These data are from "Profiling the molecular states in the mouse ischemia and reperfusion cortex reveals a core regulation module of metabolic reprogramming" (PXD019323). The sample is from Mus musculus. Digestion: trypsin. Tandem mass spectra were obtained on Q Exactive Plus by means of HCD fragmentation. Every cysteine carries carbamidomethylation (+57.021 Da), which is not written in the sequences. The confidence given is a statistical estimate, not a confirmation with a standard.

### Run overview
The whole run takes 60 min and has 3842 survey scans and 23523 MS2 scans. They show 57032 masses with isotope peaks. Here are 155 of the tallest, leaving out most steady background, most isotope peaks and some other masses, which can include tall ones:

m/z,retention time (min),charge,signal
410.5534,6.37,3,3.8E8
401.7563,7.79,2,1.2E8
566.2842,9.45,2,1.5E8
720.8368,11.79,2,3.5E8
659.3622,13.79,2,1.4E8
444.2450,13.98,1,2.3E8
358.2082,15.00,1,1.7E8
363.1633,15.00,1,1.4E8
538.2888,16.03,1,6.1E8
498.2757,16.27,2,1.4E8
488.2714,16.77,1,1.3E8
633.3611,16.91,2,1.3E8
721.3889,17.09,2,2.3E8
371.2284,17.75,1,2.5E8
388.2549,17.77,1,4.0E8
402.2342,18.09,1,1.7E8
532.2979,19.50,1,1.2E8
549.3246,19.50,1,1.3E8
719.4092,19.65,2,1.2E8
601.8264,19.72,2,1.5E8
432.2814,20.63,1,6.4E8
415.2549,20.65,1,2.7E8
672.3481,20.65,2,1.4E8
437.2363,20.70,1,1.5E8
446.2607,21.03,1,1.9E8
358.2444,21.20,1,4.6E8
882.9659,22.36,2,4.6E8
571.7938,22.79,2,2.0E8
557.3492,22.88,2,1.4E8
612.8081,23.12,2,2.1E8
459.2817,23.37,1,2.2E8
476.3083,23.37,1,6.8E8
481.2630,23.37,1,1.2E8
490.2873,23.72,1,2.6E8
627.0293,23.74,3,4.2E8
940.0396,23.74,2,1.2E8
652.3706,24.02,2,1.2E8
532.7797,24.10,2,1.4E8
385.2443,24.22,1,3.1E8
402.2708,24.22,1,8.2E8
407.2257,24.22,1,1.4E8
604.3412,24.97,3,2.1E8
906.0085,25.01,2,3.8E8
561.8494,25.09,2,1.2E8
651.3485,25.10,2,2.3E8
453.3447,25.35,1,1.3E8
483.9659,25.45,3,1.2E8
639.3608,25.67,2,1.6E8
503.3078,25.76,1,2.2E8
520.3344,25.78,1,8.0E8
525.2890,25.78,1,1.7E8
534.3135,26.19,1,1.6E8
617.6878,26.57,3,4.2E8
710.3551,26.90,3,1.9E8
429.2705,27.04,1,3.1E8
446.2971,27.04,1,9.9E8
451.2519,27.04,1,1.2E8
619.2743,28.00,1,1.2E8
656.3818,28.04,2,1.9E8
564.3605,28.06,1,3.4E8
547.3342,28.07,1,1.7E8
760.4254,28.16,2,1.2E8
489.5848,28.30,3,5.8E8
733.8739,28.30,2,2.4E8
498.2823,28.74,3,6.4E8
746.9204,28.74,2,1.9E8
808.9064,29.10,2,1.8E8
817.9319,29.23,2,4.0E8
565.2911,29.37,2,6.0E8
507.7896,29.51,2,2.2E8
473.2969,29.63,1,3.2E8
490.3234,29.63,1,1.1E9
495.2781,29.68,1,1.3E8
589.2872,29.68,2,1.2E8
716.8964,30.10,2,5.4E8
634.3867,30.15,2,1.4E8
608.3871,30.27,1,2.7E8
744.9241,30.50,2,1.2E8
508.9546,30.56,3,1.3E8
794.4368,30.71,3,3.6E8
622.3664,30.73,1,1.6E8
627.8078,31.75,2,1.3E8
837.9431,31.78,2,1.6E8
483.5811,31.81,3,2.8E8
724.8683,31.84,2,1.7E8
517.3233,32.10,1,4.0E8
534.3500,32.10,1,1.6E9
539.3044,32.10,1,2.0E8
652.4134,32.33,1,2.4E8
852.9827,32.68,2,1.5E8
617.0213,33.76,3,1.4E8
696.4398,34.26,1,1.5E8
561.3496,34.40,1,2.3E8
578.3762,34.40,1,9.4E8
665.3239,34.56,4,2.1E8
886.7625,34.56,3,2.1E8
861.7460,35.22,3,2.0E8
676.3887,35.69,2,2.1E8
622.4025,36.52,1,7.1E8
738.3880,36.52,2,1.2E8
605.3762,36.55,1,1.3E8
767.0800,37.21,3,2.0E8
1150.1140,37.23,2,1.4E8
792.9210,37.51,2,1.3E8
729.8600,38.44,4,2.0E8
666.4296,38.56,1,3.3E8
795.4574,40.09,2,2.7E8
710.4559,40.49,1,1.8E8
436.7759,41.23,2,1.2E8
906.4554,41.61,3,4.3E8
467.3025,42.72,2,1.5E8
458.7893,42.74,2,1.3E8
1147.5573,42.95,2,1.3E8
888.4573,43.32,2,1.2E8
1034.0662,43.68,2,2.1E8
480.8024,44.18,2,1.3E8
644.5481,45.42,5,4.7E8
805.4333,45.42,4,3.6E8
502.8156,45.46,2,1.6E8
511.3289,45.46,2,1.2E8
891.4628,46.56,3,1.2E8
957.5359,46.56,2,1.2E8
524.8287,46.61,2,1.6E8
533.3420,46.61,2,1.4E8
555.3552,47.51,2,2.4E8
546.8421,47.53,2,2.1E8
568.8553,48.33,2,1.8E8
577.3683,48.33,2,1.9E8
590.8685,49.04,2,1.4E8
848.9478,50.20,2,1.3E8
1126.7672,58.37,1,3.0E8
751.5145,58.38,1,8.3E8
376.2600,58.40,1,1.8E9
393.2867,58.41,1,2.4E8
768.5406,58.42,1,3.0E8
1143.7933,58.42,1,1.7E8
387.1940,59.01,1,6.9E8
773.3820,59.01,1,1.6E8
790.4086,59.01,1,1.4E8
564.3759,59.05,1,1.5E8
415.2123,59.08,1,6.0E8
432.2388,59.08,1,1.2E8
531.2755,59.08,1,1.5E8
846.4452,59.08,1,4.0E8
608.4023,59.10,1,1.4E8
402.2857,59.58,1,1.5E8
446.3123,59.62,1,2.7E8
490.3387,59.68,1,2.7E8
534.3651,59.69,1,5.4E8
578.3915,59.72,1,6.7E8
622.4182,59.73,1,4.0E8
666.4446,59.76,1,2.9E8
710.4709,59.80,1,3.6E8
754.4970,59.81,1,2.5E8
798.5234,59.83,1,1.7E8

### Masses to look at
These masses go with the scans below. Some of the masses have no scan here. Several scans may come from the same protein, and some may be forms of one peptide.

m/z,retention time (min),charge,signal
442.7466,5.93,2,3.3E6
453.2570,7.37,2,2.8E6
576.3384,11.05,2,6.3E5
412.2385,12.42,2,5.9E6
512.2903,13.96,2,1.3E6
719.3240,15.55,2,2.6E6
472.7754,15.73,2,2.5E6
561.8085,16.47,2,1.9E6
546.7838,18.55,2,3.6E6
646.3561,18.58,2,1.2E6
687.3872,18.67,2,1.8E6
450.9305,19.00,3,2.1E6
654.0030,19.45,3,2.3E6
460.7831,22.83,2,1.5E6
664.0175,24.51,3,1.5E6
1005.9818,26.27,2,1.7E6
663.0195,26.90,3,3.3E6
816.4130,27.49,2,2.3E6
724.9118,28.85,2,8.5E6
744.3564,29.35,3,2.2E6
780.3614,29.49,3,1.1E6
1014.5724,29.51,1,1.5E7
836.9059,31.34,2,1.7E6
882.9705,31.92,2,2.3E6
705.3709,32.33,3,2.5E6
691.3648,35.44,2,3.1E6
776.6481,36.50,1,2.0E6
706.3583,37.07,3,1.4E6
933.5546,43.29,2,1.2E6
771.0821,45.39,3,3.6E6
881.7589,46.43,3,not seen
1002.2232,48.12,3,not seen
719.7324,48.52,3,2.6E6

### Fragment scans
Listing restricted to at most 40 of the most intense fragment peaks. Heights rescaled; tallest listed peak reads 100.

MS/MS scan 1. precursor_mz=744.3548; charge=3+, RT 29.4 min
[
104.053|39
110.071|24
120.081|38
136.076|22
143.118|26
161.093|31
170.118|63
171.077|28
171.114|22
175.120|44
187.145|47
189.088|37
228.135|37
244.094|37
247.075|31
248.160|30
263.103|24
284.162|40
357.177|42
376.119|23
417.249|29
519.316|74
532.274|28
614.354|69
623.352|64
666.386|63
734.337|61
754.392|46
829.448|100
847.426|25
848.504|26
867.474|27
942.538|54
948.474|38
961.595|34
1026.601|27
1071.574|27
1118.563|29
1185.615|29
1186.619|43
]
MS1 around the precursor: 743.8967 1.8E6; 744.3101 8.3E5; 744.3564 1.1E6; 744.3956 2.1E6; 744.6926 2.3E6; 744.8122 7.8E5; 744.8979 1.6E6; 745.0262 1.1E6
Identified fragments:
M immonium: 104.053
H immonium: 110.071
y1: 175.120
b2: 247.075
b3: 376.119
y3: 417.249
y4: 532.274
y6: 734.337
y7: 847.426
y8: 948.474
y10: 1118.563
Candidate: MDEISDHAK[hydroxyisobutyryl]GLTLSDDLER (0.85)

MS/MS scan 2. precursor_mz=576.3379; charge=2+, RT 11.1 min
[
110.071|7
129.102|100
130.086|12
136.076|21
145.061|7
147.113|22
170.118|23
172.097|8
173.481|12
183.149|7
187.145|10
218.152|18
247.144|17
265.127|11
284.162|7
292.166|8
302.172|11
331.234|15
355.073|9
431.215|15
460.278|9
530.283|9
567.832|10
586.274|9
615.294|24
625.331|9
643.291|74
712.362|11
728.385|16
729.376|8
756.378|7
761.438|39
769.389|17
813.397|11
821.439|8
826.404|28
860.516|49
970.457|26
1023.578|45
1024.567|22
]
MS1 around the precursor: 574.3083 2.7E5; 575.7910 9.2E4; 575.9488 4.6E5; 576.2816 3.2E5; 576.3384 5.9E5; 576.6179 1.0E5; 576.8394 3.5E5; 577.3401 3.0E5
Identified fragments:
y1-H2O: 129.102
y1-NH3: 130.086
Y immonium: 136.076
y1: 147.113
y2: 218.152
b2: 292.166
y3: 331.234
int(SK[hydroxyisobutyryl]E): 431.215
y4: 460.278
int(VSK[hydroxyisobutyryl]E): 530.283
precursor-NH3 2+: 567.832
y6: 761.438
b6: 821.439
y7: 860.516
y8: 1023.578
Candidate: KYVSK[hydroxyisobutyryl]ELAK (0.90)

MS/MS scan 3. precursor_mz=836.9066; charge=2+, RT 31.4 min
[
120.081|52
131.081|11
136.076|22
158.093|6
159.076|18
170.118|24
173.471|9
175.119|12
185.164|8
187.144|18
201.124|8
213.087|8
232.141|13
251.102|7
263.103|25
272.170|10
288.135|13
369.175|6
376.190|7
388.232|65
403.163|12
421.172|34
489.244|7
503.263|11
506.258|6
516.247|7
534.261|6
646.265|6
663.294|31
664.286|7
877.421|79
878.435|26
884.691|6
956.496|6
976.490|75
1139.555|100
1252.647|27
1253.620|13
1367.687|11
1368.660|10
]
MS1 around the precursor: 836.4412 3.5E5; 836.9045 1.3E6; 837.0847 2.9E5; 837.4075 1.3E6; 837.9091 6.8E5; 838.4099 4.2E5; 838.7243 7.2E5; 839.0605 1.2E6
Identified fragments:
F immonium: 120.081
a2: 131.081
Y immonium: 136.076
y1-NH3: 158.093
b2: 159.076
y1: 175.119
y2: 232.141
int(FD): 263.103
b3-H2O: 288.135
int(FDI): 376.190
y4: 388.232
b4-H2O: 403.163
b4: 421.172
y5: 503.263
b5-H2O: 516.247
b5: 534.261
y6-NH3: 646.265
y6: 663.294
y7: 877.421
y8: 976.490
y9: 1139.555
y10: 1252.647
y11: 1367.687
Candidate: GTFDIYVK[hydroxyisobutyryl]CDGVGR (0.90)

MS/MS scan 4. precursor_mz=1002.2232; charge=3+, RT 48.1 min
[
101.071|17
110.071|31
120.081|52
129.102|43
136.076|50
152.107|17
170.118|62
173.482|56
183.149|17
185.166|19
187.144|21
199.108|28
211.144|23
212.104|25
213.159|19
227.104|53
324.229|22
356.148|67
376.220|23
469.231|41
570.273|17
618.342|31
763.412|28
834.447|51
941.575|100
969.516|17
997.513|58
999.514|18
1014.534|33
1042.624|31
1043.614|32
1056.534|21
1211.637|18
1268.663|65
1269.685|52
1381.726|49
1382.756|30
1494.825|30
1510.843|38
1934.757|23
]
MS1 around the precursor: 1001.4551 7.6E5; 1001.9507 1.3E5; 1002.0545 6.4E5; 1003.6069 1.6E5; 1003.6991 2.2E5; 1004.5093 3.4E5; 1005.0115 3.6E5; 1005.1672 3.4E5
Identified fragments:
Q immonium: 101.071
H immonium: 110.071
y1-H2O: 129.102
Y immonium: 136.076
int(LP-CO): 183.149
a2: 185.166
int(TP): 199.108
int(LP): 211.144
b2: 213.159
int(PE): 227.104
int(LLP): 324.229
y3: 376.220
int(LPEE): 469.231
int(PEELT): 570.273
y5: 618.342
b7: 763.412
b8: 834.447
y8: 941.575
a9: 969.516
b9: 997.513
y9: 1042.624
b10: 1211.637
b11: 1268.663
b12: 1381.726
b13: 1494.825
y13: 1510.843
Candidate: VLVAQHDAYK[hydroxyisobutyryl]GLLPEELTPLILETQK (0.40)

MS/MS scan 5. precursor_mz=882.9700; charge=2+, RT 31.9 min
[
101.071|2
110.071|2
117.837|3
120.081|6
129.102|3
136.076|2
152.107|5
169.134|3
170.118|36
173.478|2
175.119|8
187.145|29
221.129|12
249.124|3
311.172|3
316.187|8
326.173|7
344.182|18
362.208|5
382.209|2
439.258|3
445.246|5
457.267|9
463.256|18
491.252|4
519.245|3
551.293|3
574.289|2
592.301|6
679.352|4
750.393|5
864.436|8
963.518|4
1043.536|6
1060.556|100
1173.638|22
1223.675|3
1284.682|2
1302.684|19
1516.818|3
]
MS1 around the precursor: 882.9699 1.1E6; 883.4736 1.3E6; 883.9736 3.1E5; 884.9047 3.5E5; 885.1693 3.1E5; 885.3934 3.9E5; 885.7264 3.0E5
Identified fragments:
Q immonium: 101.071
F immonium: 120.081
Y immonium: 136.076
y1: 175.119
a2: 221.129
b2: 249.124
int(PVN): 311.172
int(K[hydroxyisobutyryl]E-CO): 316.187
int(K[hydroxyisobutyryl]E-H2O): 326.173
int(K[hydroxyisobutyryl]E): 344.182
int(FK[hydroxyisobutyryl]): 362.208
int(PVNA): 382.209
int(ELPV): 439.258
b3-H2O: 445.246
int(K[hydroxyisobutyryl]EL): 457.267
b3: 463.256
int(FK[hydroxyisobutyryl]E): 491.252
y4: 551.293
b4-H2O: 574.289
b4: 592.301
y5: 679.352
y6: 750.393
y7: 864.436
y9-NH3: 1043.536
y9: 1060.556
y10: 1173.638
y11-H2O: 1284.682
y11: 1302.684
y12: 1516.818
Candidate: TFK[hydroxyisobutyryl]ELPVNAQNYVR (0.90)

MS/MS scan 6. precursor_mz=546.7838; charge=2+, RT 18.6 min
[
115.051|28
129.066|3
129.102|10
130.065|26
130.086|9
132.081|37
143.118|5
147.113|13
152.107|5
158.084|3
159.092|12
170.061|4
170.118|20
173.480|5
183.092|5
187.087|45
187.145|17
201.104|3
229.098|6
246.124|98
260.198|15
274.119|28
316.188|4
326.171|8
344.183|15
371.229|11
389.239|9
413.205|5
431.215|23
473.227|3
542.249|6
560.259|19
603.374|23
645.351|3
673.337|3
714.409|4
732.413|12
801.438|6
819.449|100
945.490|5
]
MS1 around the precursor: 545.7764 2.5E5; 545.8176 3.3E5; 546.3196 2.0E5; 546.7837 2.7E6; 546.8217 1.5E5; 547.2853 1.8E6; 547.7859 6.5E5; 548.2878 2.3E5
Identified fragments:
y1-H2O: 129.102
y1-NH3: 130.086
y1: 147.113
W immonium: 159.092
a2: 246.124
y2: 260.198
b2: 274.119
int(EK[hydroxyisobutyryl]-CO): 316.188
int(EK[hydroxyisobutyryl]-H2O): 326.171
int(EK[hydroxyisobutyryl]): 344.183
y3-H2O: 371.229
y3: 389.239
int(SEK[hydroxyisobutyryl]-H2O): 413.205
int(SEK[hydroxyisobutyryl]): 431.215
int(EK[hydroxyisobutyryl]E): 473.227
int(SEK[hydroxyisobutyryl]E): 560.259
y4: 603.374
y5-H2O: 714.409
y5: 732.413
y6-H2O: 801.438
y6: 819.449
Candidate: SWSEK[hydroxyisobutyryl]ELK (0.90)

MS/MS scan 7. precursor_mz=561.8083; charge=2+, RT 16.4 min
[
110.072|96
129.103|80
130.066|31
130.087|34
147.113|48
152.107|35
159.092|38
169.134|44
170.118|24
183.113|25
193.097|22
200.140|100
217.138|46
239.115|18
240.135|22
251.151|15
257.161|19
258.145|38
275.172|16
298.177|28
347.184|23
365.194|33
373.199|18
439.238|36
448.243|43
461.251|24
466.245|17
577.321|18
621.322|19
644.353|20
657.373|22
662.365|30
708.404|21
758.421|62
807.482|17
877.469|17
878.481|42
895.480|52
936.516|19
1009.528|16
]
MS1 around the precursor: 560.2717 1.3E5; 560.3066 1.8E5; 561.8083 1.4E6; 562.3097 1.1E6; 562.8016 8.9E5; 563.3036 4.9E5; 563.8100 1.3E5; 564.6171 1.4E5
Identified fragments:
y1-H2O: 129.103
y1-NH3: 130.087
y1: 147.113
a2: 217.138
y5: 577.321
y7: 878.481
y8: 1009.528
Candidate: IMSK[hydroxyisobutyryl]TTLDK (0.75)

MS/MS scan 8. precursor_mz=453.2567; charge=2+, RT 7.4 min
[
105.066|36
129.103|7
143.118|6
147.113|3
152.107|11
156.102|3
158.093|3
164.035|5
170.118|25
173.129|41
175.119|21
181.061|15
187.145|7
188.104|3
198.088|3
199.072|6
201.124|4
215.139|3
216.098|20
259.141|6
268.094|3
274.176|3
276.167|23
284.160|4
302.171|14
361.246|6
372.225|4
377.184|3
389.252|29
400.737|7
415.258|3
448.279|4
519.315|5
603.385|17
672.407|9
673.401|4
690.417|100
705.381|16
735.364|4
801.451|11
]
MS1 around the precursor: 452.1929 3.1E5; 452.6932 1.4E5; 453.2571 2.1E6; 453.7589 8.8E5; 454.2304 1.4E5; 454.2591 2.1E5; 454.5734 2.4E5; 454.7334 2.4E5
Identified fragments:
y1-NH3: 158.093
y1: 175.119
int(IT-CO): 187.145
a2: 188.104
b2-H2O: 198.088
b2-NH3: 199.072
int(IT): 215.139
b2: 216.098
y2-NH3: 259.141
int(SK[hydroxyisobutyryl]-CO): 274.176
y2: 276.167
int(SK[hydroxyisobutyryl]-H2O): 284.160
int(SK[hydroxyisobutyryl]): 302.171
y3-NH3: 372.225
y3: 389.252
y6-H2O 2+: 400.737
int(SK[hydroxyisobutyryl]I): 415.258
y4: 603.385
y5-H2O: 672.407
y5: 690.417
y6-NH3: 801.451
Candidate: SQSK[hydroxyisobutyryl]ITR (0.90)

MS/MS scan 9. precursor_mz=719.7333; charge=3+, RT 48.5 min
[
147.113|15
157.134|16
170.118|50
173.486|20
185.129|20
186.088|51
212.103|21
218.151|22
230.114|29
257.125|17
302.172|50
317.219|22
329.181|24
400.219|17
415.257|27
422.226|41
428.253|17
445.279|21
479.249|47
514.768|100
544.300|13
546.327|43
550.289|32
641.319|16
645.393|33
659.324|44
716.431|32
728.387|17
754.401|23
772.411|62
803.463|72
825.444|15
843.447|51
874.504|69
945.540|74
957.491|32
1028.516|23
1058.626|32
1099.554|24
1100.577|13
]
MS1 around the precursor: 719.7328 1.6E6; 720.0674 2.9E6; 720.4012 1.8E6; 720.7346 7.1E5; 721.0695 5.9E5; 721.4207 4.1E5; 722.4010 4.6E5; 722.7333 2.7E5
Identified fragments:
y1: 147.113
int(IA-CO): 157.134
int(IA): 185.129
int(AN): 186.088
int(TQ-H2O): 212.103
y2: 218.151
int(TQ): 230.114
int(ANA): 257.125
b2: 302.172
y3: 317.219
int(VTQ): 329.181
int(AVTQ): 400.219
b3: 415.257
b7 2+: 422.226
y4-NH3: 428.253
y4: 445.279
b8 2+: 479.249
b9 2+: 514.768
b4: 544.300
y5: 546.327
b10 2+: 550.289
b5-H2O: 641.319
y6: 645.393
b5: 659.324
y7: 716.431
b6-H2O: 754.401
b6: 772.411
y8: 803.463
b7-H2O: 825.444
b7: 843.447
y9: 874.504
y10: 945.540
b8: 957.491
b9: 1028.516
y11: 1058.626
b10: 1099.554
Candidate: SK[hydroxyisobutyryl]LEDIANAALAASAVTQVAK (0.80)

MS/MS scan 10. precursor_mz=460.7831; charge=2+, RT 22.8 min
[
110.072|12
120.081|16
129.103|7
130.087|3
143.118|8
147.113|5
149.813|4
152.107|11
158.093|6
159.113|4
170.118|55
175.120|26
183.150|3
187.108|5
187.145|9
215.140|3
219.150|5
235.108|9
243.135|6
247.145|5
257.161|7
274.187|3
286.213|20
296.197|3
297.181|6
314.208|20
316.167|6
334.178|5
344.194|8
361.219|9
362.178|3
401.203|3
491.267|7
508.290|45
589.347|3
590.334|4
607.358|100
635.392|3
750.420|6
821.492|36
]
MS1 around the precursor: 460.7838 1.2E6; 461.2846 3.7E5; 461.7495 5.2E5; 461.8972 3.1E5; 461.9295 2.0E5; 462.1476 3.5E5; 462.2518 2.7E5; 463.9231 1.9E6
Identified fragments:
F immonium: 120.081
y1-NH3: 158.093
int(SV-CO): 159.113
y1: 175.120
int(SV): 187.108
int(VF-CO): 219.150
int(FS): 235.108
int(VF): 247.145
y2-NH3: 257.161
y2: 274.187
a2: 286.213
b2-H2O: 296.197
b2-NH3: 297.181
b2: 314.208
int(VFS-H2O): 316.167
int(VFS): 334.178
y3-NH3: 344.194
y3: 361.219
y4-NH3: 491.267
y4: 508.290
y5-H2O: 589.347
y5-NH3: 590.334
y5: 607.358
y6: 821.492
Candidate: VK[hydroxyisobutyryl]VFSVR (0.90)

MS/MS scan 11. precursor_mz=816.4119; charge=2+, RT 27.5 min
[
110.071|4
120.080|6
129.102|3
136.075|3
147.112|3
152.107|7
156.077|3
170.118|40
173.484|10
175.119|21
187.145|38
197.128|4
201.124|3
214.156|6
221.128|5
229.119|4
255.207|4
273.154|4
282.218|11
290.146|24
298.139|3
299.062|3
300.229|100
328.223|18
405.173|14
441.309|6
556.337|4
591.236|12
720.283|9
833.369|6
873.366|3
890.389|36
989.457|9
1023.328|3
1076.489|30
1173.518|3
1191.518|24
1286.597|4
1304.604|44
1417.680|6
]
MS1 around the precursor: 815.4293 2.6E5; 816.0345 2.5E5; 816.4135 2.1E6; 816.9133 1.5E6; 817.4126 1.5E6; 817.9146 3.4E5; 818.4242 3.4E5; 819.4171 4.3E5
Identified fragments:
y1: 175.119
a1: 187.145
int(LD-CO): 201.124
int(LD): 229.119
y2: 290.146
a2: 300.229
b2: 328.223
y3: 405.173
b3: 441.309
b4: 556.337
y5: 591.236
y6: 720.283
y7: 833.369
y8-NH3: 873.366
y8: 890.389
y9: 989.457
y10: 1076.489
y11-H2O: 1173.518
y11: 1191.518
y12-H2O: 1286.597
y12: 1304.604
y13: 1417.680
Candidate: K[hydroxyisobutyryl]ILDSVGIEADDDR (0.90)

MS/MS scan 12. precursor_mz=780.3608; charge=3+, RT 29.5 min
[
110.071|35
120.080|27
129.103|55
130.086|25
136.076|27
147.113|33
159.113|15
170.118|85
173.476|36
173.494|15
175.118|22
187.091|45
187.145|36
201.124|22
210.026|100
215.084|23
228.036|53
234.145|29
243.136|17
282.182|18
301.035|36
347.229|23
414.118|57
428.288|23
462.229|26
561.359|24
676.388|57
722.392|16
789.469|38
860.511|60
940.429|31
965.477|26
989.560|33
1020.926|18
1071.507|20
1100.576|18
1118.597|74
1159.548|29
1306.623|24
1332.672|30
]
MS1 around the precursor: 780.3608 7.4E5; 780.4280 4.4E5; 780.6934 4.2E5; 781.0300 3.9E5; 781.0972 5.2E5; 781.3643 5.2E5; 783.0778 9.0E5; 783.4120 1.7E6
Identified fragments:
H immonium: 110.071
F immonium: 120.080
y1: 175.118
b2: 201.124
b3-H2O: 282.182
y4: 462.229
y6: 722.392
y15 2+: 940.429
y8: 965.477
y10: 1159.548
y11: 1306.623
Candidate: ISVCDEDK[hydroxyisobutyryl]FGHNEFIGETR (0.35)

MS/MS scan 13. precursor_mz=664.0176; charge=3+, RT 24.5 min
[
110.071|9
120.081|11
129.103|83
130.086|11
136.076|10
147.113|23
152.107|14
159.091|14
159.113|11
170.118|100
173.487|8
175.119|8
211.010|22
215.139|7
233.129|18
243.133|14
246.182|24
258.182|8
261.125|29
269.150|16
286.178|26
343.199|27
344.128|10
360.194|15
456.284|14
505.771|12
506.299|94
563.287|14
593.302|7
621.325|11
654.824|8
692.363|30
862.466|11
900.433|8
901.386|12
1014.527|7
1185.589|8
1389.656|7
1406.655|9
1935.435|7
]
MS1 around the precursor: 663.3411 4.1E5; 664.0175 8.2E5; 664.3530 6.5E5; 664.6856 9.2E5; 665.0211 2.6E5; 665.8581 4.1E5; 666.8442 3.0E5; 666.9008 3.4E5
Identified fragments:
y1-H2O: 129.103
y1-NH3: 130.086
Y immonium: 136.076
y1: 147.113
int(PY-CO): 233.129
y2: 246.182
a2: 258.182
int(PY): 261.125
b2-NH3: 269.150
b2: 286.178
b3: 343.199
int(PMD): 344.128
int(PYV): 360.194
b4: 456.284
y4: 506.299
b11 2+: 593.302
y5: 621.325
y6: 692.363
y8: 862.466
b9: 1014.527
b11: 1185.589
y13-NH3: 1389.656
y13: 1406.655
Candidate: AK[hydroxyisobutyryl]GLKPMDSNGLADPYVK (0.90)

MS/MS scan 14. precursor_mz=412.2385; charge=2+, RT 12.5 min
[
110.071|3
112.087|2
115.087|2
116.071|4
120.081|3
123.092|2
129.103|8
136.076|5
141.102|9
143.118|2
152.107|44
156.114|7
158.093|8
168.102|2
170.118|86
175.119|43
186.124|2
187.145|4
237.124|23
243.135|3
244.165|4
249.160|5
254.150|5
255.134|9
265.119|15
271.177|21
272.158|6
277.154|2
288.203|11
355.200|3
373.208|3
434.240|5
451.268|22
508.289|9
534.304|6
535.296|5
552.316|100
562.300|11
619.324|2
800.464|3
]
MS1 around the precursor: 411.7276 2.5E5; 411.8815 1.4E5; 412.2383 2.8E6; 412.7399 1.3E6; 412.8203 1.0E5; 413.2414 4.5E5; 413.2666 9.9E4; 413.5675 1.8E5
Identified fragments: -
Candidate: no reliable match

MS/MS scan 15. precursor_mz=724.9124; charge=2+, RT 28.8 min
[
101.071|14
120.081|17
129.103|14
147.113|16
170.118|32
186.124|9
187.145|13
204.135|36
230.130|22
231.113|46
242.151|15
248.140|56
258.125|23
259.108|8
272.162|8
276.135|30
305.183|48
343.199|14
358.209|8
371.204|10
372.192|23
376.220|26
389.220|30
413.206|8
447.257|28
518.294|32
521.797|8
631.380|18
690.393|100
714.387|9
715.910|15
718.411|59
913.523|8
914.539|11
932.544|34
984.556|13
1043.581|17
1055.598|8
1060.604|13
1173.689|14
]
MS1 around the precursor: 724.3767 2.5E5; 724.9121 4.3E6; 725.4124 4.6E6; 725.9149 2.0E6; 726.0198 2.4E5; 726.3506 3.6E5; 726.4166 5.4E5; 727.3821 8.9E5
Identified fragments:
a1: 101.071
F immonium: 120.081
y1-H2O: 129.103
y1: 147.113
y2-H2O: 186.124
y2: 204.135
int(LQ): 242.151
a2: 248.140
b2-H2O: 258.125
b2-NH3: 259.108
int(SLA): 272.162
b2: 276.135
y3: 305.183
int(QK[hydroxyisobutyryl]): 343.199
y4-H2O: 358.209
b3-NH3: 372.192
y4: 376.220
b3: 389.220
y5: 447.257
y6: 518.294
y10-H2O 2+: 521.797
y7: 631.380
b5-NH3: 714.387
precursor-H2O 2+: 715.910
y8: 718.411
b7-H2O: 913.523
y9-H2O: 914.539
y9: 932.544
b8-H2O: 984.556
y10-NH3: 1043.581
b9-H2O: 1055.598
y10: 1060.604
y11: 1173.689
Candidate: QFLQK[hydroxyisobutyryl]SLAAATGK (0.90)

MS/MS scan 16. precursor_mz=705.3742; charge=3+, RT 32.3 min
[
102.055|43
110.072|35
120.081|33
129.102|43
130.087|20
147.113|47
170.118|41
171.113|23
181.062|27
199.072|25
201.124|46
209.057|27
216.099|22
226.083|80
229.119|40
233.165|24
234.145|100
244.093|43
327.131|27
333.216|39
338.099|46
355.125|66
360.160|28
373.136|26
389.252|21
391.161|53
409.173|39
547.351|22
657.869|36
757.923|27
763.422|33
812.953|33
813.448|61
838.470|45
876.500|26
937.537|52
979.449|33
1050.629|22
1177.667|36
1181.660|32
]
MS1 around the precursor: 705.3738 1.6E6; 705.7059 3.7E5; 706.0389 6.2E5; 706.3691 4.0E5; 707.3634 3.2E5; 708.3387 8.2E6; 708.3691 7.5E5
Identified fragments:
a1: 102.055
H immonium: 110.072
y1-H2O: 129.102
y1-NH3: 130.087
y1: 147.113
int(SL): 201.124
a2: 216.099
b2-H2O: 226.083
int(EV): 229.119
y2: 234.145
b2: 244.093
y3: 333.216
b3-H2O: 355.125
b3: 373.136
y5: 547.351
y11 2+: 657.869
y13 2+: 757.923
y7: 763.422
y14-H2O 2+: 812.953
y14-NH3 2+: 813.448
y8: 876.500
y10: 1177.667
Candidate: ENEVQSLHSK[hydroxyisobutyryl]LTDTLVSK (0.85)

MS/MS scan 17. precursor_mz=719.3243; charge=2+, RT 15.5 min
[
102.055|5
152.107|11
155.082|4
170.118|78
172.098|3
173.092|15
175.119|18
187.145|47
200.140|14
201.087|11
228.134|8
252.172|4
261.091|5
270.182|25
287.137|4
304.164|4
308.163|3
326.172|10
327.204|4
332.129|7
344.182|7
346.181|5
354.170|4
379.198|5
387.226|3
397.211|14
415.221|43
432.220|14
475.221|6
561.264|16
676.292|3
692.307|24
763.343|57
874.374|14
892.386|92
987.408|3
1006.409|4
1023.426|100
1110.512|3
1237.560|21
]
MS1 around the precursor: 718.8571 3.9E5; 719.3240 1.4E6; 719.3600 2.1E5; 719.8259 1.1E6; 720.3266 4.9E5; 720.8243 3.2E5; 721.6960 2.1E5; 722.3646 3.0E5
Identified fragments:
E immonium: 102.055
a2: 173.092
y1: 175.119
b2: 201.087
int(ME): 261.091
y2-NH3: 287.137
y2: 304.164
int(EK[hydroxyisobutyryl]-H2O): 326.172
int(MEA): 332.129
int(EK[hydroxyisobutyryl]): 344.182
int(K[hydroxyisobutyryl]M): 346.181
a3: 387.226
b3-H2O: 397.211
b3: 415.221
y3: 432.220
int(EK[hydroxyisobutyryl]M): 475.221
y4: 561.264
y5: 692.307
y6: 763.343
y7-H2O: 874.374
y7: 892.386
y8: 1023.426
y9: 1237.560
Candidate: AEK[hydroxyisobutyryl]MEAMEQER (0.90)

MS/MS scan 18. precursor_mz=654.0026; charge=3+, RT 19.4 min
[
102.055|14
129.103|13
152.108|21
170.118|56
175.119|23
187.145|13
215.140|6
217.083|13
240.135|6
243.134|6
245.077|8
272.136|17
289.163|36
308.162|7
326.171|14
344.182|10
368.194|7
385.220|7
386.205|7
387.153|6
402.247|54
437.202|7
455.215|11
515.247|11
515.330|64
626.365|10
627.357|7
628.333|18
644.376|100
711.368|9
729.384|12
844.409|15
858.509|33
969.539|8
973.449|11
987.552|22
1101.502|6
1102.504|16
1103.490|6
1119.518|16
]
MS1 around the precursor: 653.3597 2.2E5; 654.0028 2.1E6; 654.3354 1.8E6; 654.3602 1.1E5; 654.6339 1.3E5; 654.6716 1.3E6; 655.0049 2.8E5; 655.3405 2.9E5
Identified fragments:
E immonium: 102.055
y1: 175.119
int(LT-CO): 187.145
int(LT): 215.140
int(TD): 217.083
b2-NH3: 240.135
int(EL): 243.134
int(DE): 245.077
y2-NH3: 272.136
y2: 289.163
int(EK[hydroxyisobutyryl]-H2O): 326.171
int(EK[hydroxyisobutyryl]): 344.182
b3-H2O: 368.194
y3-NH3: 385.220
b3: 386.205
int(QEE): 387.153
y3: 402.247
b4: 515.247
y4: 515.330
y5-H2O: 626.365
b5: 628.333
y5: 644.376
b6-H2O: 711.368
b6: 729.384
b7: 844.409
y6: 858.509
y7-H2O: 969.539
b8: 973.449
y7: 987.552
b9: 1102.504
Candidate: KQEELTDEEK[hydroxyisobutyryl]EIINR (0.90)

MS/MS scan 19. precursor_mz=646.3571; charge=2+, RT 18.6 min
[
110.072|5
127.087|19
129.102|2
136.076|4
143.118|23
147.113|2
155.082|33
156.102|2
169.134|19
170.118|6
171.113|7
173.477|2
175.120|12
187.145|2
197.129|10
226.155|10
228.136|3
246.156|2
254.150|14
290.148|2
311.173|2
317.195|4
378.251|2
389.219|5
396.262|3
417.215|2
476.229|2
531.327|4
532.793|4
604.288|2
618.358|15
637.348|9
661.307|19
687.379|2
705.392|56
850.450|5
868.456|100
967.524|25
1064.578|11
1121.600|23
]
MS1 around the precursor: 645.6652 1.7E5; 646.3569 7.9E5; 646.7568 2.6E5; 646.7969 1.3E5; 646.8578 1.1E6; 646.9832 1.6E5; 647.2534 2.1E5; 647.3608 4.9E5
Identified fragments:
int(GP-CO): 127.087
Y immonium: 136.076
a2: 143.118
int(GP): 155.082
int(PV-CO): 169.134
b2: 171.113
y1: 175.120
int(PV): 197.129
b3: 228.136
y2: 246.156
int(GPV): 254.150
y3: 317.195
int(GPVY): 417.215
y4: 531.327
y9 2+: 532.793
y5: 618.358
precursor-H2O 2+: 637.348
y6-H2O: 687.379
y6: 705.392
y7-H2O: 850.450
y7: 868.456
y8: 967.524
y9: 1064.578
y10: 1121.600
Candidate: GIGPVYSSK[hydroxyisobutyryl]AAR (0.90)

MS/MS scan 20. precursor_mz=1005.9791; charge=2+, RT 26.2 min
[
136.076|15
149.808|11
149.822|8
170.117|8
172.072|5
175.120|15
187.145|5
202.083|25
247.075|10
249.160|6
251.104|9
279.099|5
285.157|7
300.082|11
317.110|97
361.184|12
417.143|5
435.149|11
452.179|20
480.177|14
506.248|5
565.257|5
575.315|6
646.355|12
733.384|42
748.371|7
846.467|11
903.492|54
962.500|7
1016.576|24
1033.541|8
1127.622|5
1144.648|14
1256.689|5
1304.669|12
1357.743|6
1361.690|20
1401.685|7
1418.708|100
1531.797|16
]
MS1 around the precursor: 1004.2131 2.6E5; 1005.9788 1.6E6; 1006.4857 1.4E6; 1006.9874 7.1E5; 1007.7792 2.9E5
Identified fragments:
Y immonium: 136.076
y1: 175.120
b2: 202.083
int(DY-CO): 251.104
int(DY): 279.099
b3-NH3: 300.082
b3: 317.110
y3: 361.184
a4: 452.179
b4: 480.177
y4: 575.315
y5: 646.355
y6: 733.384
y7: 846.467
y8: 903.492
y9: 1016.576
y11: 1304.669
y12: 1361.690
y13-NH3: 1401.685
y13: 1418.708
y14: 1531.797
Candidate: SNDYIGGCQLGISAK[hydroxyisobutyryl]GER (0.90)

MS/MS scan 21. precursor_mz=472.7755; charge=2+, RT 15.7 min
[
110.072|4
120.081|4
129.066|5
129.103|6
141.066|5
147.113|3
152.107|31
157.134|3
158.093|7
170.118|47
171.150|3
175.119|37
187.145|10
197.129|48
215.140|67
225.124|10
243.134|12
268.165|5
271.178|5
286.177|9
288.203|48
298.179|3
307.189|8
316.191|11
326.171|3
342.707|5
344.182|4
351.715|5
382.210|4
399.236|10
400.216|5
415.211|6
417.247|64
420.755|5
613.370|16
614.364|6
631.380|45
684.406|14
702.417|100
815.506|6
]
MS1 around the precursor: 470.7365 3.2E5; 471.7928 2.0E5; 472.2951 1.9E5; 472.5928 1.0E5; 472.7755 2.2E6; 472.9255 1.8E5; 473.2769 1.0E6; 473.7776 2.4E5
Identified fragments:
y1-NH3: 158.093
y1: 175.119
a2: 215.140
b2-H2O: 225.124
b2: 243.134
y2-NH3: 271.178
a3: 286.177
y2: 288.203
y4-H2O 2+: 307.189
y4 2+: 316.191
int(K[hydroxyisobutyryl]E-H2O): 326.171
y5-H2O 2+: 342.707
int(K[hydroxyisobutyryl]E): 344.182
y5 2+: 351.715
y3-H2O: 399.236
y3-NH3: 400.216
y3: 417.247
y4-H2O: 613.370
y4: 631.380
y5-H2O: 684.406
y5: 702.417
y6: 815.506
Candidate: ELAK[hydroxyisobutyryl]EIR (0.90)

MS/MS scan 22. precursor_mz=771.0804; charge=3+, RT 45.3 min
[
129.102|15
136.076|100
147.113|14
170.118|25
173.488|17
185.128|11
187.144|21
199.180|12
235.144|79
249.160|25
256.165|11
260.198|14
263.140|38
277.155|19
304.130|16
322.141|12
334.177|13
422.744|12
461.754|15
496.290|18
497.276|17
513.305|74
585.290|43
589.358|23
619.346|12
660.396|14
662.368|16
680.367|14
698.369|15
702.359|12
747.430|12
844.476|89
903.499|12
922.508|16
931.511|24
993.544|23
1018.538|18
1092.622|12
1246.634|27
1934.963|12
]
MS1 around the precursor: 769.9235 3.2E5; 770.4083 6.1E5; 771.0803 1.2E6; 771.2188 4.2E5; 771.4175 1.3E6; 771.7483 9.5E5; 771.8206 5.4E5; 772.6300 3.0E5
Identified fragments:
y1-H2O: 129.102
Y immonium: 136.076
y1: 147.113
int(LA): 185.128
a2: 235.144
int(YL-CO): 249.160
int(LAA): 256.165
y2: 260.198
b2: 263.140
int(YL): 277.155
int(ASY-H2O): 304.130
int(ASY): 322.141
b3: 334.177
y7 2+: 422.744
int(PSAK[hydroxyisobutyryl]D): 585.290
y4: 589.358
y5: 660.396
y13 2+: 680.367
int(PSAK[hydroxyisobutyryl]DI): 698.369
y6: 747.430
y7: 844.476
y8: 931.511
y9: 1018.538
y12: 1246.634
Candidate: YVASYLLAALGGNSSPSAK[hydroxyisobutyryl]DIK (0.90)

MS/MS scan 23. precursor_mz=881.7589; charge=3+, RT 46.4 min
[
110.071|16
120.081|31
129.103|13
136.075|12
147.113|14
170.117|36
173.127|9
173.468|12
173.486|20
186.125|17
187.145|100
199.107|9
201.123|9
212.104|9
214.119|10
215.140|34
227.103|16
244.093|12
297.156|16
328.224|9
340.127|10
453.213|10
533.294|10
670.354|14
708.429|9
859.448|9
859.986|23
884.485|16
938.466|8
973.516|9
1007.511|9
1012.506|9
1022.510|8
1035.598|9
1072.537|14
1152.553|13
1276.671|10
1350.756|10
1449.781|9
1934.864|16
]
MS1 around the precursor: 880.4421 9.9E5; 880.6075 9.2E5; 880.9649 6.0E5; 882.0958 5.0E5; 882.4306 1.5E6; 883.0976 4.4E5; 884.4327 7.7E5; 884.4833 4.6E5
Identified fragments:
H immonium: 110.071
F immonium: 120.081
y1-H2O: 129.103
Y immonium: 136.075
y1: 147.113
a2: 187.145
int(PE-CO): 199.107
y2-NH3: 201.123
int(NP): 212.104
b2: 215.140
int(PE): 227.103
int(NE): 244.093
int(IK[hydroxyisobutyryl]): 328.224
int(HSD): 340.127
int(HSDL): 453.213
y5: 533.294
y6: 670.354
y7: 884.485
Candidate: TLNPEFNEEFFYDIK[hydroxyisobutyryl]HSDLAK (0.40)

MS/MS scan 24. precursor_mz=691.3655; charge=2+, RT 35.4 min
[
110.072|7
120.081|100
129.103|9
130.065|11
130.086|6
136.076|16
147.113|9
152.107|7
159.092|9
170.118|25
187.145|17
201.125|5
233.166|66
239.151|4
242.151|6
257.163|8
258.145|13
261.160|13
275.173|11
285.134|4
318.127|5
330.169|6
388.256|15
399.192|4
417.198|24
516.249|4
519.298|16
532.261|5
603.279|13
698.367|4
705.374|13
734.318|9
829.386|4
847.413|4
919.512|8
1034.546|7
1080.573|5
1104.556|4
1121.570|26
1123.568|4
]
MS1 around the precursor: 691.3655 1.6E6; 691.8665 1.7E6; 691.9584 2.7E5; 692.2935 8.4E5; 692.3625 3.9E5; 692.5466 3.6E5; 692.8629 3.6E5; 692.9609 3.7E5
Identified fragments:
F immonium: 120.081
y1-H2O: 129.103
y1-NH3: 130.086
y1: 147.113
W immonium: 159.092
int(LS): 201.125
a2: 233.166
int(LQ): 242.151
y2-H2O: 257.163
y2-NH3: 258.145
b2: 261.160
y2: 275.173
int(WM): 318.127
int(DK[hydroxyisobutyryl]): 330.169
y3: 388.256
int(SDK[hydroxyisobutyryl]): 417.198
int(DK[hydroxyisobutyryl]W): 516.249
y4: 519.298
int(K[hydroxyisobutyryl]WM): 532.261
int(SDK[hydroxyisobutyryl]W): 603.279
y5: 705.374
y6: 919.512
y7: 1034.546
y8-NH3: 1104.556
y8: 1121.570
Candidate: FLSDK[hydroxyisobutyryl]WMLQK (0.90)

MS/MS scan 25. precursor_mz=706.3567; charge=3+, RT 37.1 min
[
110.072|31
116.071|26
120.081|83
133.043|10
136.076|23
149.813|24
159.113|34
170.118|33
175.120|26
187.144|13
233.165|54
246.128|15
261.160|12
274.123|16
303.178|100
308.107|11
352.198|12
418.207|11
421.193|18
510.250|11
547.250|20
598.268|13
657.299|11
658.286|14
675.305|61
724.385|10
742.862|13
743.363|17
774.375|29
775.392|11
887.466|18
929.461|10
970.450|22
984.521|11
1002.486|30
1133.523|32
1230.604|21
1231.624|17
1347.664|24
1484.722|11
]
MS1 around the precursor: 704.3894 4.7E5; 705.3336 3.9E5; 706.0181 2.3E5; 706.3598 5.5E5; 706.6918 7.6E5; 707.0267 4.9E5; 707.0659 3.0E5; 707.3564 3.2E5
Identified fragments:
H immonium: 110.072
F immonium: 120.081
C(cam) immonium: 133.043
y1: 175.120
a2: 233.165
b2: 261.160
y4 2+: 274.123
y2: 303.178
int(FC): 308.107
int(HK[hydroxyisobutyryl]): 352.198
y3: 418.207
b3: 421.193
int(CLVH): 510.250
y4: 547.250
int(HK[hydroxyisobutyryl]MD): 598.268
y5-H2O: 657.299
y5-NH3: 658.286
y5: 675.305
y11 2+: 742.862
y11 2+ isotope: 743.363
y6: 774.375
y7: 887.466
b7: 984.521
y8: 1002.486
y9: 1133.523
b9: 1230.604
y10: 1347.664
y11: 1484.722
Candidate: IFCLVHK[hydroxyisobutyryl]MDLVQEDQR (0.90)

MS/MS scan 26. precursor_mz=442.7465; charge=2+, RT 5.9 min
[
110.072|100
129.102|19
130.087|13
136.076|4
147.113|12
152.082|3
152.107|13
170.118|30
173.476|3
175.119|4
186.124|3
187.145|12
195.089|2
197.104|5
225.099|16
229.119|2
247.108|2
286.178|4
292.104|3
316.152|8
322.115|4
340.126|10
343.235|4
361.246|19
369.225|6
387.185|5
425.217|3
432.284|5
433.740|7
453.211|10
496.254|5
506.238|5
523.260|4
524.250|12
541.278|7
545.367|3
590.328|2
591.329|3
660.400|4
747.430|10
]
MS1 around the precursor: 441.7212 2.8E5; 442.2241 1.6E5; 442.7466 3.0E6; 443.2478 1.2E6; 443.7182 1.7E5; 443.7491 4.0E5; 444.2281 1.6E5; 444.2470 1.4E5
Identified fragments:
H immonium: 110.072
y1-H2O: 129.102
y1-NH3: 130.087
y1: 147.113
a2: 197.104
b2: 225.099
int(DL): 229.119
int(AK[hydroxyisobutyryl]): 286.178
int(SDL): 316.152
b3-H2O: 322.115
b3: 340.126
y2-H2O: 343.235
y2: 361.246
a4: 425.217
y3: 432.284
precursor-H2O 2+: 433.740
b4: 453.211
a5: 496.254
b5-H2O: 506.238
b5: 524.250
y4: 545.367
y5: 660.400
y6: 747.430
Candidate: HSDLAK[hydroxyisobutyryl]K (0.90)

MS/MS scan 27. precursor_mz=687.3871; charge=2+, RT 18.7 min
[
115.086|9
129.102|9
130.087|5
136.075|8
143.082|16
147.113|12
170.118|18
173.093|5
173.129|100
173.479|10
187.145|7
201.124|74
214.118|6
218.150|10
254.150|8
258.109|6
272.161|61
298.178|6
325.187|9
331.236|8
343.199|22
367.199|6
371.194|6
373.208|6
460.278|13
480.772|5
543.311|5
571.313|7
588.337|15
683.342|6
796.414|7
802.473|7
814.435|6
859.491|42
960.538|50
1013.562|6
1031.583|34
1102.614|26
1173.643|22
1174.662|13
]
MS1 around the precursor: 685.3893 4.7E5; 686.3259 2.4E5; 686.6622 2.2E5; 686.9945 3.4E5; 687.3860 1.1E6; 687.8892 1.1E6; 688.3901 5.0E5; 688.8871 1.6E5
Identified fragments:
int(AA-CO): 115.086
y1-H2O: 129.102
y1-NH3: 130.087
int(AA): 143.082
y1: 147.113
int(AT): 173.093
a2: 173.129
b2: 201.124
int(AAA): 214.118
y2: 218.150
b3-H2O: 254.150
int(QE): 258.109
b3: 272.161
b4-H2O: 325.187
y3: 331.236
b4: 343.199
int(QEL): 371.194
int(TGK[hydroxyisobutyryl]): 373.208
y4: 460.278
y8 2+: 480.772
y5-NH3: 571.313
y5: 588.337
y6: 802.473
y7: 859.491
y8: 960.538
y9-H2O: 1013.562
y9: 1031.583
y10: 1102.614
y11: 1173.643
Candidate: SLAAATGK[hydroxyisobutyryl]QELAK (0.90)

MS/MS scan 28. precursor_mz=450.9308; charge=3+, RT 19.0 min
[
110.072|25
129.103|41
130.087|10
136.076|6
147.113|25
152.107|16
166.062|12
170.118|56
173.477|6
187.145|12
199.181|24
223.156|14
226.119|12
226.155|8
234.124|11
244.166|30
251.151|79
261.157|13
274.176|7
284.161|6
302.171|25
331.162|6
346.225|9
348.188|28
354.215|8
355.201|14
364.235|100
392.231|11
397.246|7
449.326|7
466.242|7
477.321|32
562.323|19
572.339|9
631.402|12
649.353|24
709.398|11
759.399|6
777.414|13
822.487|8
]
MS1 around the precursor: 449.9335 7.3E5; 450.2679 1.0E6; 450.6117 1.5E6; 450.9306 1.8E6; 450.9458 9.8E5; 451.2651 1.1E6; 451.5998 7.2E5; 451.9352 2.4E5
Identified fragments:
H immonium: 110.072
y1-H2O: 129.103
y1-NH3: 130.087
y1: 147.113
a2: 223.156
int(PGA): 226.119
b2: 251.151
y2: 261.157
int(SK[hydroxyisobutyryl]-CO): 274.176
int(SK[hydroxyisobutyryl]-H2O): 284.161
int(SK[hydroxyisobutyryl]): 302.171
y3-NH3: 331.162
b3-H2O: 346.225
y3: 348.188
b3: 364.235
a4: 449.326
b4: 477.321
y4: 562.323
b6: 631.402
y5: 649.353
y7-H2O: 759.399
y7: 777.414
Candidate: LHLLPGASK[hydroxyisobutyryl]SNK (0.90)

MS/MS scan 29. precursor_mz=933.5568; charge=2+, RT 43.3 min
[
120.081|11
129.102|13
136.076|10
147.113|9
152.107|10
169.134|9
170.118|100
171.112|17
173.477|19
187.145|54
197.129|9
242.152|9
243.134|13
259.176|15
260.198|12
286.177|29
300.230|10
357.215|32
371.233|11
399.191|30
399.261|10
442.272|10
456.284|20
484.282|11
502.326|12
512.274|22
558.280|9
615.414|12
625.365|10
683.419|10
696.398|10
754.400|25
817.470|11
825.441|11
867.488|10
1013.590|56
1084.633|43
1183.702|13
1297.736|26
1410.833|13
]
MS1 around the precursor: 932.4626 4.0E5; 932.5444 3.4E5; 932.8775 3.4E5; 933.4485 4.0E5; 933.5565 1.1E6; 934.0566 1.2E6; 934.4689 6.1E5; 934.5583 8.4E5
Identified fragments:
y1-H2O: 129.102
y1: 147.113
b2: 171.112
b3: 242.152
y2: 260.198
int(AAK[hydroxyisobutyryl]): 357.215
y3-H2O: 371.233
int(PVSD): 399.191
int(AK[hydroxyisobutyryl]L): 399.261
b4: 456.284
y4: 502.326
int(PVSDI): 512.274
y5: 615.414
b6: 683.419
y7: 817.470
y9: 1013.590
y10: 1084.633
y11: 1183.702
y12: 1297.736
y13: 1410.833
Candidate: VAAK[hydroxyisobutyryl]LNVAPVSDIIEIK (0.90)

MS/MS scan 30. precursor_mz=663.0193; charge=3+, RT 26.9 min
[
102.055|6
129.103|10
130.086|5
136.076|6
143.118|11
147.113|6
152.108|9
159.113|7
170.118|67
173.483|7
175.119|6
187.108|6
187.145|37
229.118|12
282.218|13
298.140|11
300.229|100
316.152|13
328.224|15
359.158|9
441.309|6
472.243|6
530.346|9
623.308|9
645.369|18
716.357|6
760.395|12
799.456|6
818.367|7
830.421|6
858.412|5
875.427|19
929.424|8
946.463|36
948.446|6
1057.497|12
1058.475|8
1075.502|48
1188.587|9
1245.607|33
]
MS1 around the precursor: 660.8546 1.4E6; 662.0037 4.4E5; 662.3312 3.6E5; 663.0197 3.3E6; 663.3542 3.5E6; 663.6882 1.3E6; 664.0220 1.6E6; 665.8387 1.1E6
Relative to scan 11, the neutral mass is about 355.23 Da heavier. Shared peaks include scan 11's b2 and b3. Moved by the same mass: scan 11's y1 to 530.346 (y4 here), y2 to 645.369 (y5 here), y3 to 760.395 (y6 here), y5 to 946.463 (y8 here), y6 to 1075.502 (y9 here).
Identified fragments:
E immonium: 102.055
y1-H2O: 129.103
y1-NH3: 130.086
y1: 147.113
int(SV-CO): 159.113
int(SV): 187.108
a1: 187.145
int(LD): 229.118
int(LDS-H2O): 298.140
a2: 300.229
int(LDS): 316.152
b2: 328.224
int(DSVG): 359.158
b3: 441.309
y4: 530.346
y11 2+: 623.308
y5: 645.369
y13 2+: 716.357
y6: 760.395
b7: 799.456
y15 2+: 830.421
y7: 875.427
y8: 946.463
y9-H2O: 1057.497
y9-NH3: 1058.475
y9: 1075.502
y10: 1188.587
y11: 1245.607
Candidate: K[hydroxyisobutyryl]ILDSVGIEADDDRLNK (0.90)

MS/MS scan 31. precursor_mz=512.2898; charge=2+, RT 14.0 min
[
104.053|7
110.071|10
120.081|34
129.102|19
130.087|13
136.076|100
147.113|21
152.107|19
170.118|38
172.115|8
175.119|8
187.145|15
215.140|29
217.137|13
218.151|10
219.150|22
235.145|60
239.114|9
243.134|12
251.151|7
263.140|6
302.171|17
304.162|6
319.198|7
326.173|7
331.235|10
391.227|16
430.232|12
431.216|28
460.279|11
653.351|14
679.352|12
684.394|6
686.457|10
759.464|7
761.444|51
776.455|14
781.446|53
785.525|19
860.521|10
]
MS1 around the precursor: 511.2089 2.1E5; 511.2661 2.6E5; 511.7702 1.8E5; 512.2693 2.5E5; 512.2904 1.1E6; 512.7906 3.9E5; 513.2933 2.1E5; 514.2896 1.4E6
Compared with scan 2, the neutral mass is about 128.10 Da lighter. The peaks in common include scan 2's y1, y2, y3, y4, y6 and y7.
Identified fragments:
y1-H2O: 129.102
y1-NH3: 130.087
Y immonium: 136.076
y1: 147.113
y2: 218.151
a2: 235.145
b2: 263.140
y3: 331.235
b7-H2O 2+: 430.232
int(SK[hydroxyisobutyryl]E): 431.216
y4: 460.279
y6: 761.444
y7: 860.521
Candidate: YVSK[hydroxyisobutyryl]ELAK (0.90)

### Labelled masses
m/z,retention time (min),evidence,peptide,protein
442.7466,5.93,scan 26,HSDLAK[hydroxyisobutyryl]K,Rph3a
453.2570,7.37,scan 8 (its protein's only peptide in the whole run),SQSK[hydroxyisobutyryl]ITR,Sec31a (rests on one peptide)
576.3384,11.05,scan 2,KYVSK[hydroxyisobutyryl]ELAK,Eif5
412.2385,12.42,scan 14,unknown,-
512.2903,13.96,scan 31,YVSK[hydroxyisobutyryl]ELAK,Eif5
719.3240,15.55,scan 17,AEK[hydroxyisobutyryl]MEAMEQER,Rph3a
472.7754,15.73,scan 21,ELAK[hydroxyisobutyryl]EIR,Eif5
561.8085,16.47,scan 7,IMSK[hydroxyisobutyryl]TTLDK (uncertain),"Scfd1, if the peptide is right"
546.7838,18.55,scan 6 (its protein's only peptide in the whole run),SWSEK[hydroxyisobutyryl]ELK,Celf2 (rests on one peptide)
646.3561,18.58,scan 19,GIGPVYSSK[hydroxyisobutyryl]AAR,Adss2
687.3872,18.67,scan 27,SLAAATGK[hydroxyisobutyryl]QELAK,Sst
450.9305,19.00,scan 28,LHLLPGASK[hydroxyisobutyryl]SNK,Rph3a
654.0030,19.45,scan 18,KQEELTDEEK[hydroxyisobutyryl]EIINR,Rph3a
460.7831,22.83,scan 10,VK[hydroxyisobutyryl]VFSVR,Etfa
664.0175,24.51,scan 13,AK[hydroxyisobutyryl]GLKPMDSNGLADPYVK,Rph3a
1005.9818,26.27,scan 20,SNDYIGGCQLGISAK[hydroxyisobutyryl]GER,Rph3a
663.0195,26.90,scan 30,K[hydroxyisobutyryl]ILDSVGIEADDDRLNK,Rplp2
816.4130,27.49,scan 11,K[hydroxyisobutyryl]ILDSVGIEADDDR,Rplp2
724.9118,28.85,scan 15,QFLQK[hydroxyisobutyryl]SLAAATGK,Sst
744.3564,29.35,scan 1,MDEISDHAK[hydroxyisobutyryl]GLTLSDDLER,Eif5
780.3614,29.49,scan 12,ISVCDEDK[hydroxyisobutyryl]FGHNEFIGETR (only a guess),"Rph3a, if the peptide is right"
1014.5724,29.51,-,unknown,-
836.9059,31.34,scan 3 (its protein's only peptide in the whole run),GTFDIYVK[hydroxyisobutyryl]CDGVGR,Prkar2b (rests on one peptide)
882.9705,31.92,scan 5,TFK[hydroxyisobutyryl]ELPVNAQNYVR,Adss2
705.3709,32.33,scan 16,ENEVQSLHSK[hydroxyisobutyryl]LTDTLVSK,Ktn1
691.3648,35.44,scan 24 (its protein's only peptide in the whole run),FLSDK[hydroxyisobutyryl]WMLQK,Cbs (rests on one peptide)
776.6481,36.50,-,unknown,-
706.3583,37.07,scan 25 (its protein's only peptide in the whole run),IFCLVHK[hydroxyisobutyryl]MDLVQEDQR,Rraga (or a close relative) (rests on one peptide)
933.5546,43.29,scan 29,VAAK[hydroxyisobutyryl]LNVAPVSDIIEIK,Etfa
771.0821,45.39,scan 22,YVASYLLAALGGNSSPSAK[hydroxyisobutyryl]DIK,Rplp2
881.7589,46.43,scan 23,TLNPEFNEEFFYDIK[hydroxyisobutyryl]HSDLAK (only a guess),"Rph3a, if the peptide is right"
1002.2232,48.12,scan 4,VLVAQHDAYK[hydroxyisobutyryl]GLLPEELTPLILETQK (only a guess),"Etfa, if the peptide is right"
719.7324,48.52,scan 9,SK[hydroxyisobutyryl]LEDIANAALAASAVTQVAK (uncertain),"Scfd1, if the peptide is right"

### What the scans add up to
- Scans 1, 2, 21 and 31: 4 peptides of Eukaryotic translation initiation factor 5 (Eif5, P59325). These scans cover residues 214-232 and 359-370 of its 429 residues.
- Scans 5 and 19: 2 peptides of Adenylosuccinate synthetase isozyme 2 (Adss2, P46664). These scans cover residues 165-176 and 417-430 of its 456 residues.
- Scans 10 and 29: 2 peptides of Electron transfer flavoprotein subunit alpha, mitochondrial (Etfa, Q99LC5). These scans cover residues 123-139 and 163-169 of its 333 residues. Scan 4 may belong here too.
- Scans 11, 22 and 30: 3 peptides of Large ribosomal subunit protein P2 (Rplp2, P99027). These scans cover residues 3-41 of its 115 residues.
- Scans 13, 17, 18, 20, 26 and 28: 6 peptides of Rabphilin-3A (Rph3a, P47708). These scans cover residues 42-56, 61-71, 403-432, 614-620 and 634-651 of its 681 residues. Scans 12 and 23 may belong here too.
- Scans 15 and 27: 2 peptides of Somatostatin (Sst, P60041). These scans cover residues 33-50 of its 116 residues.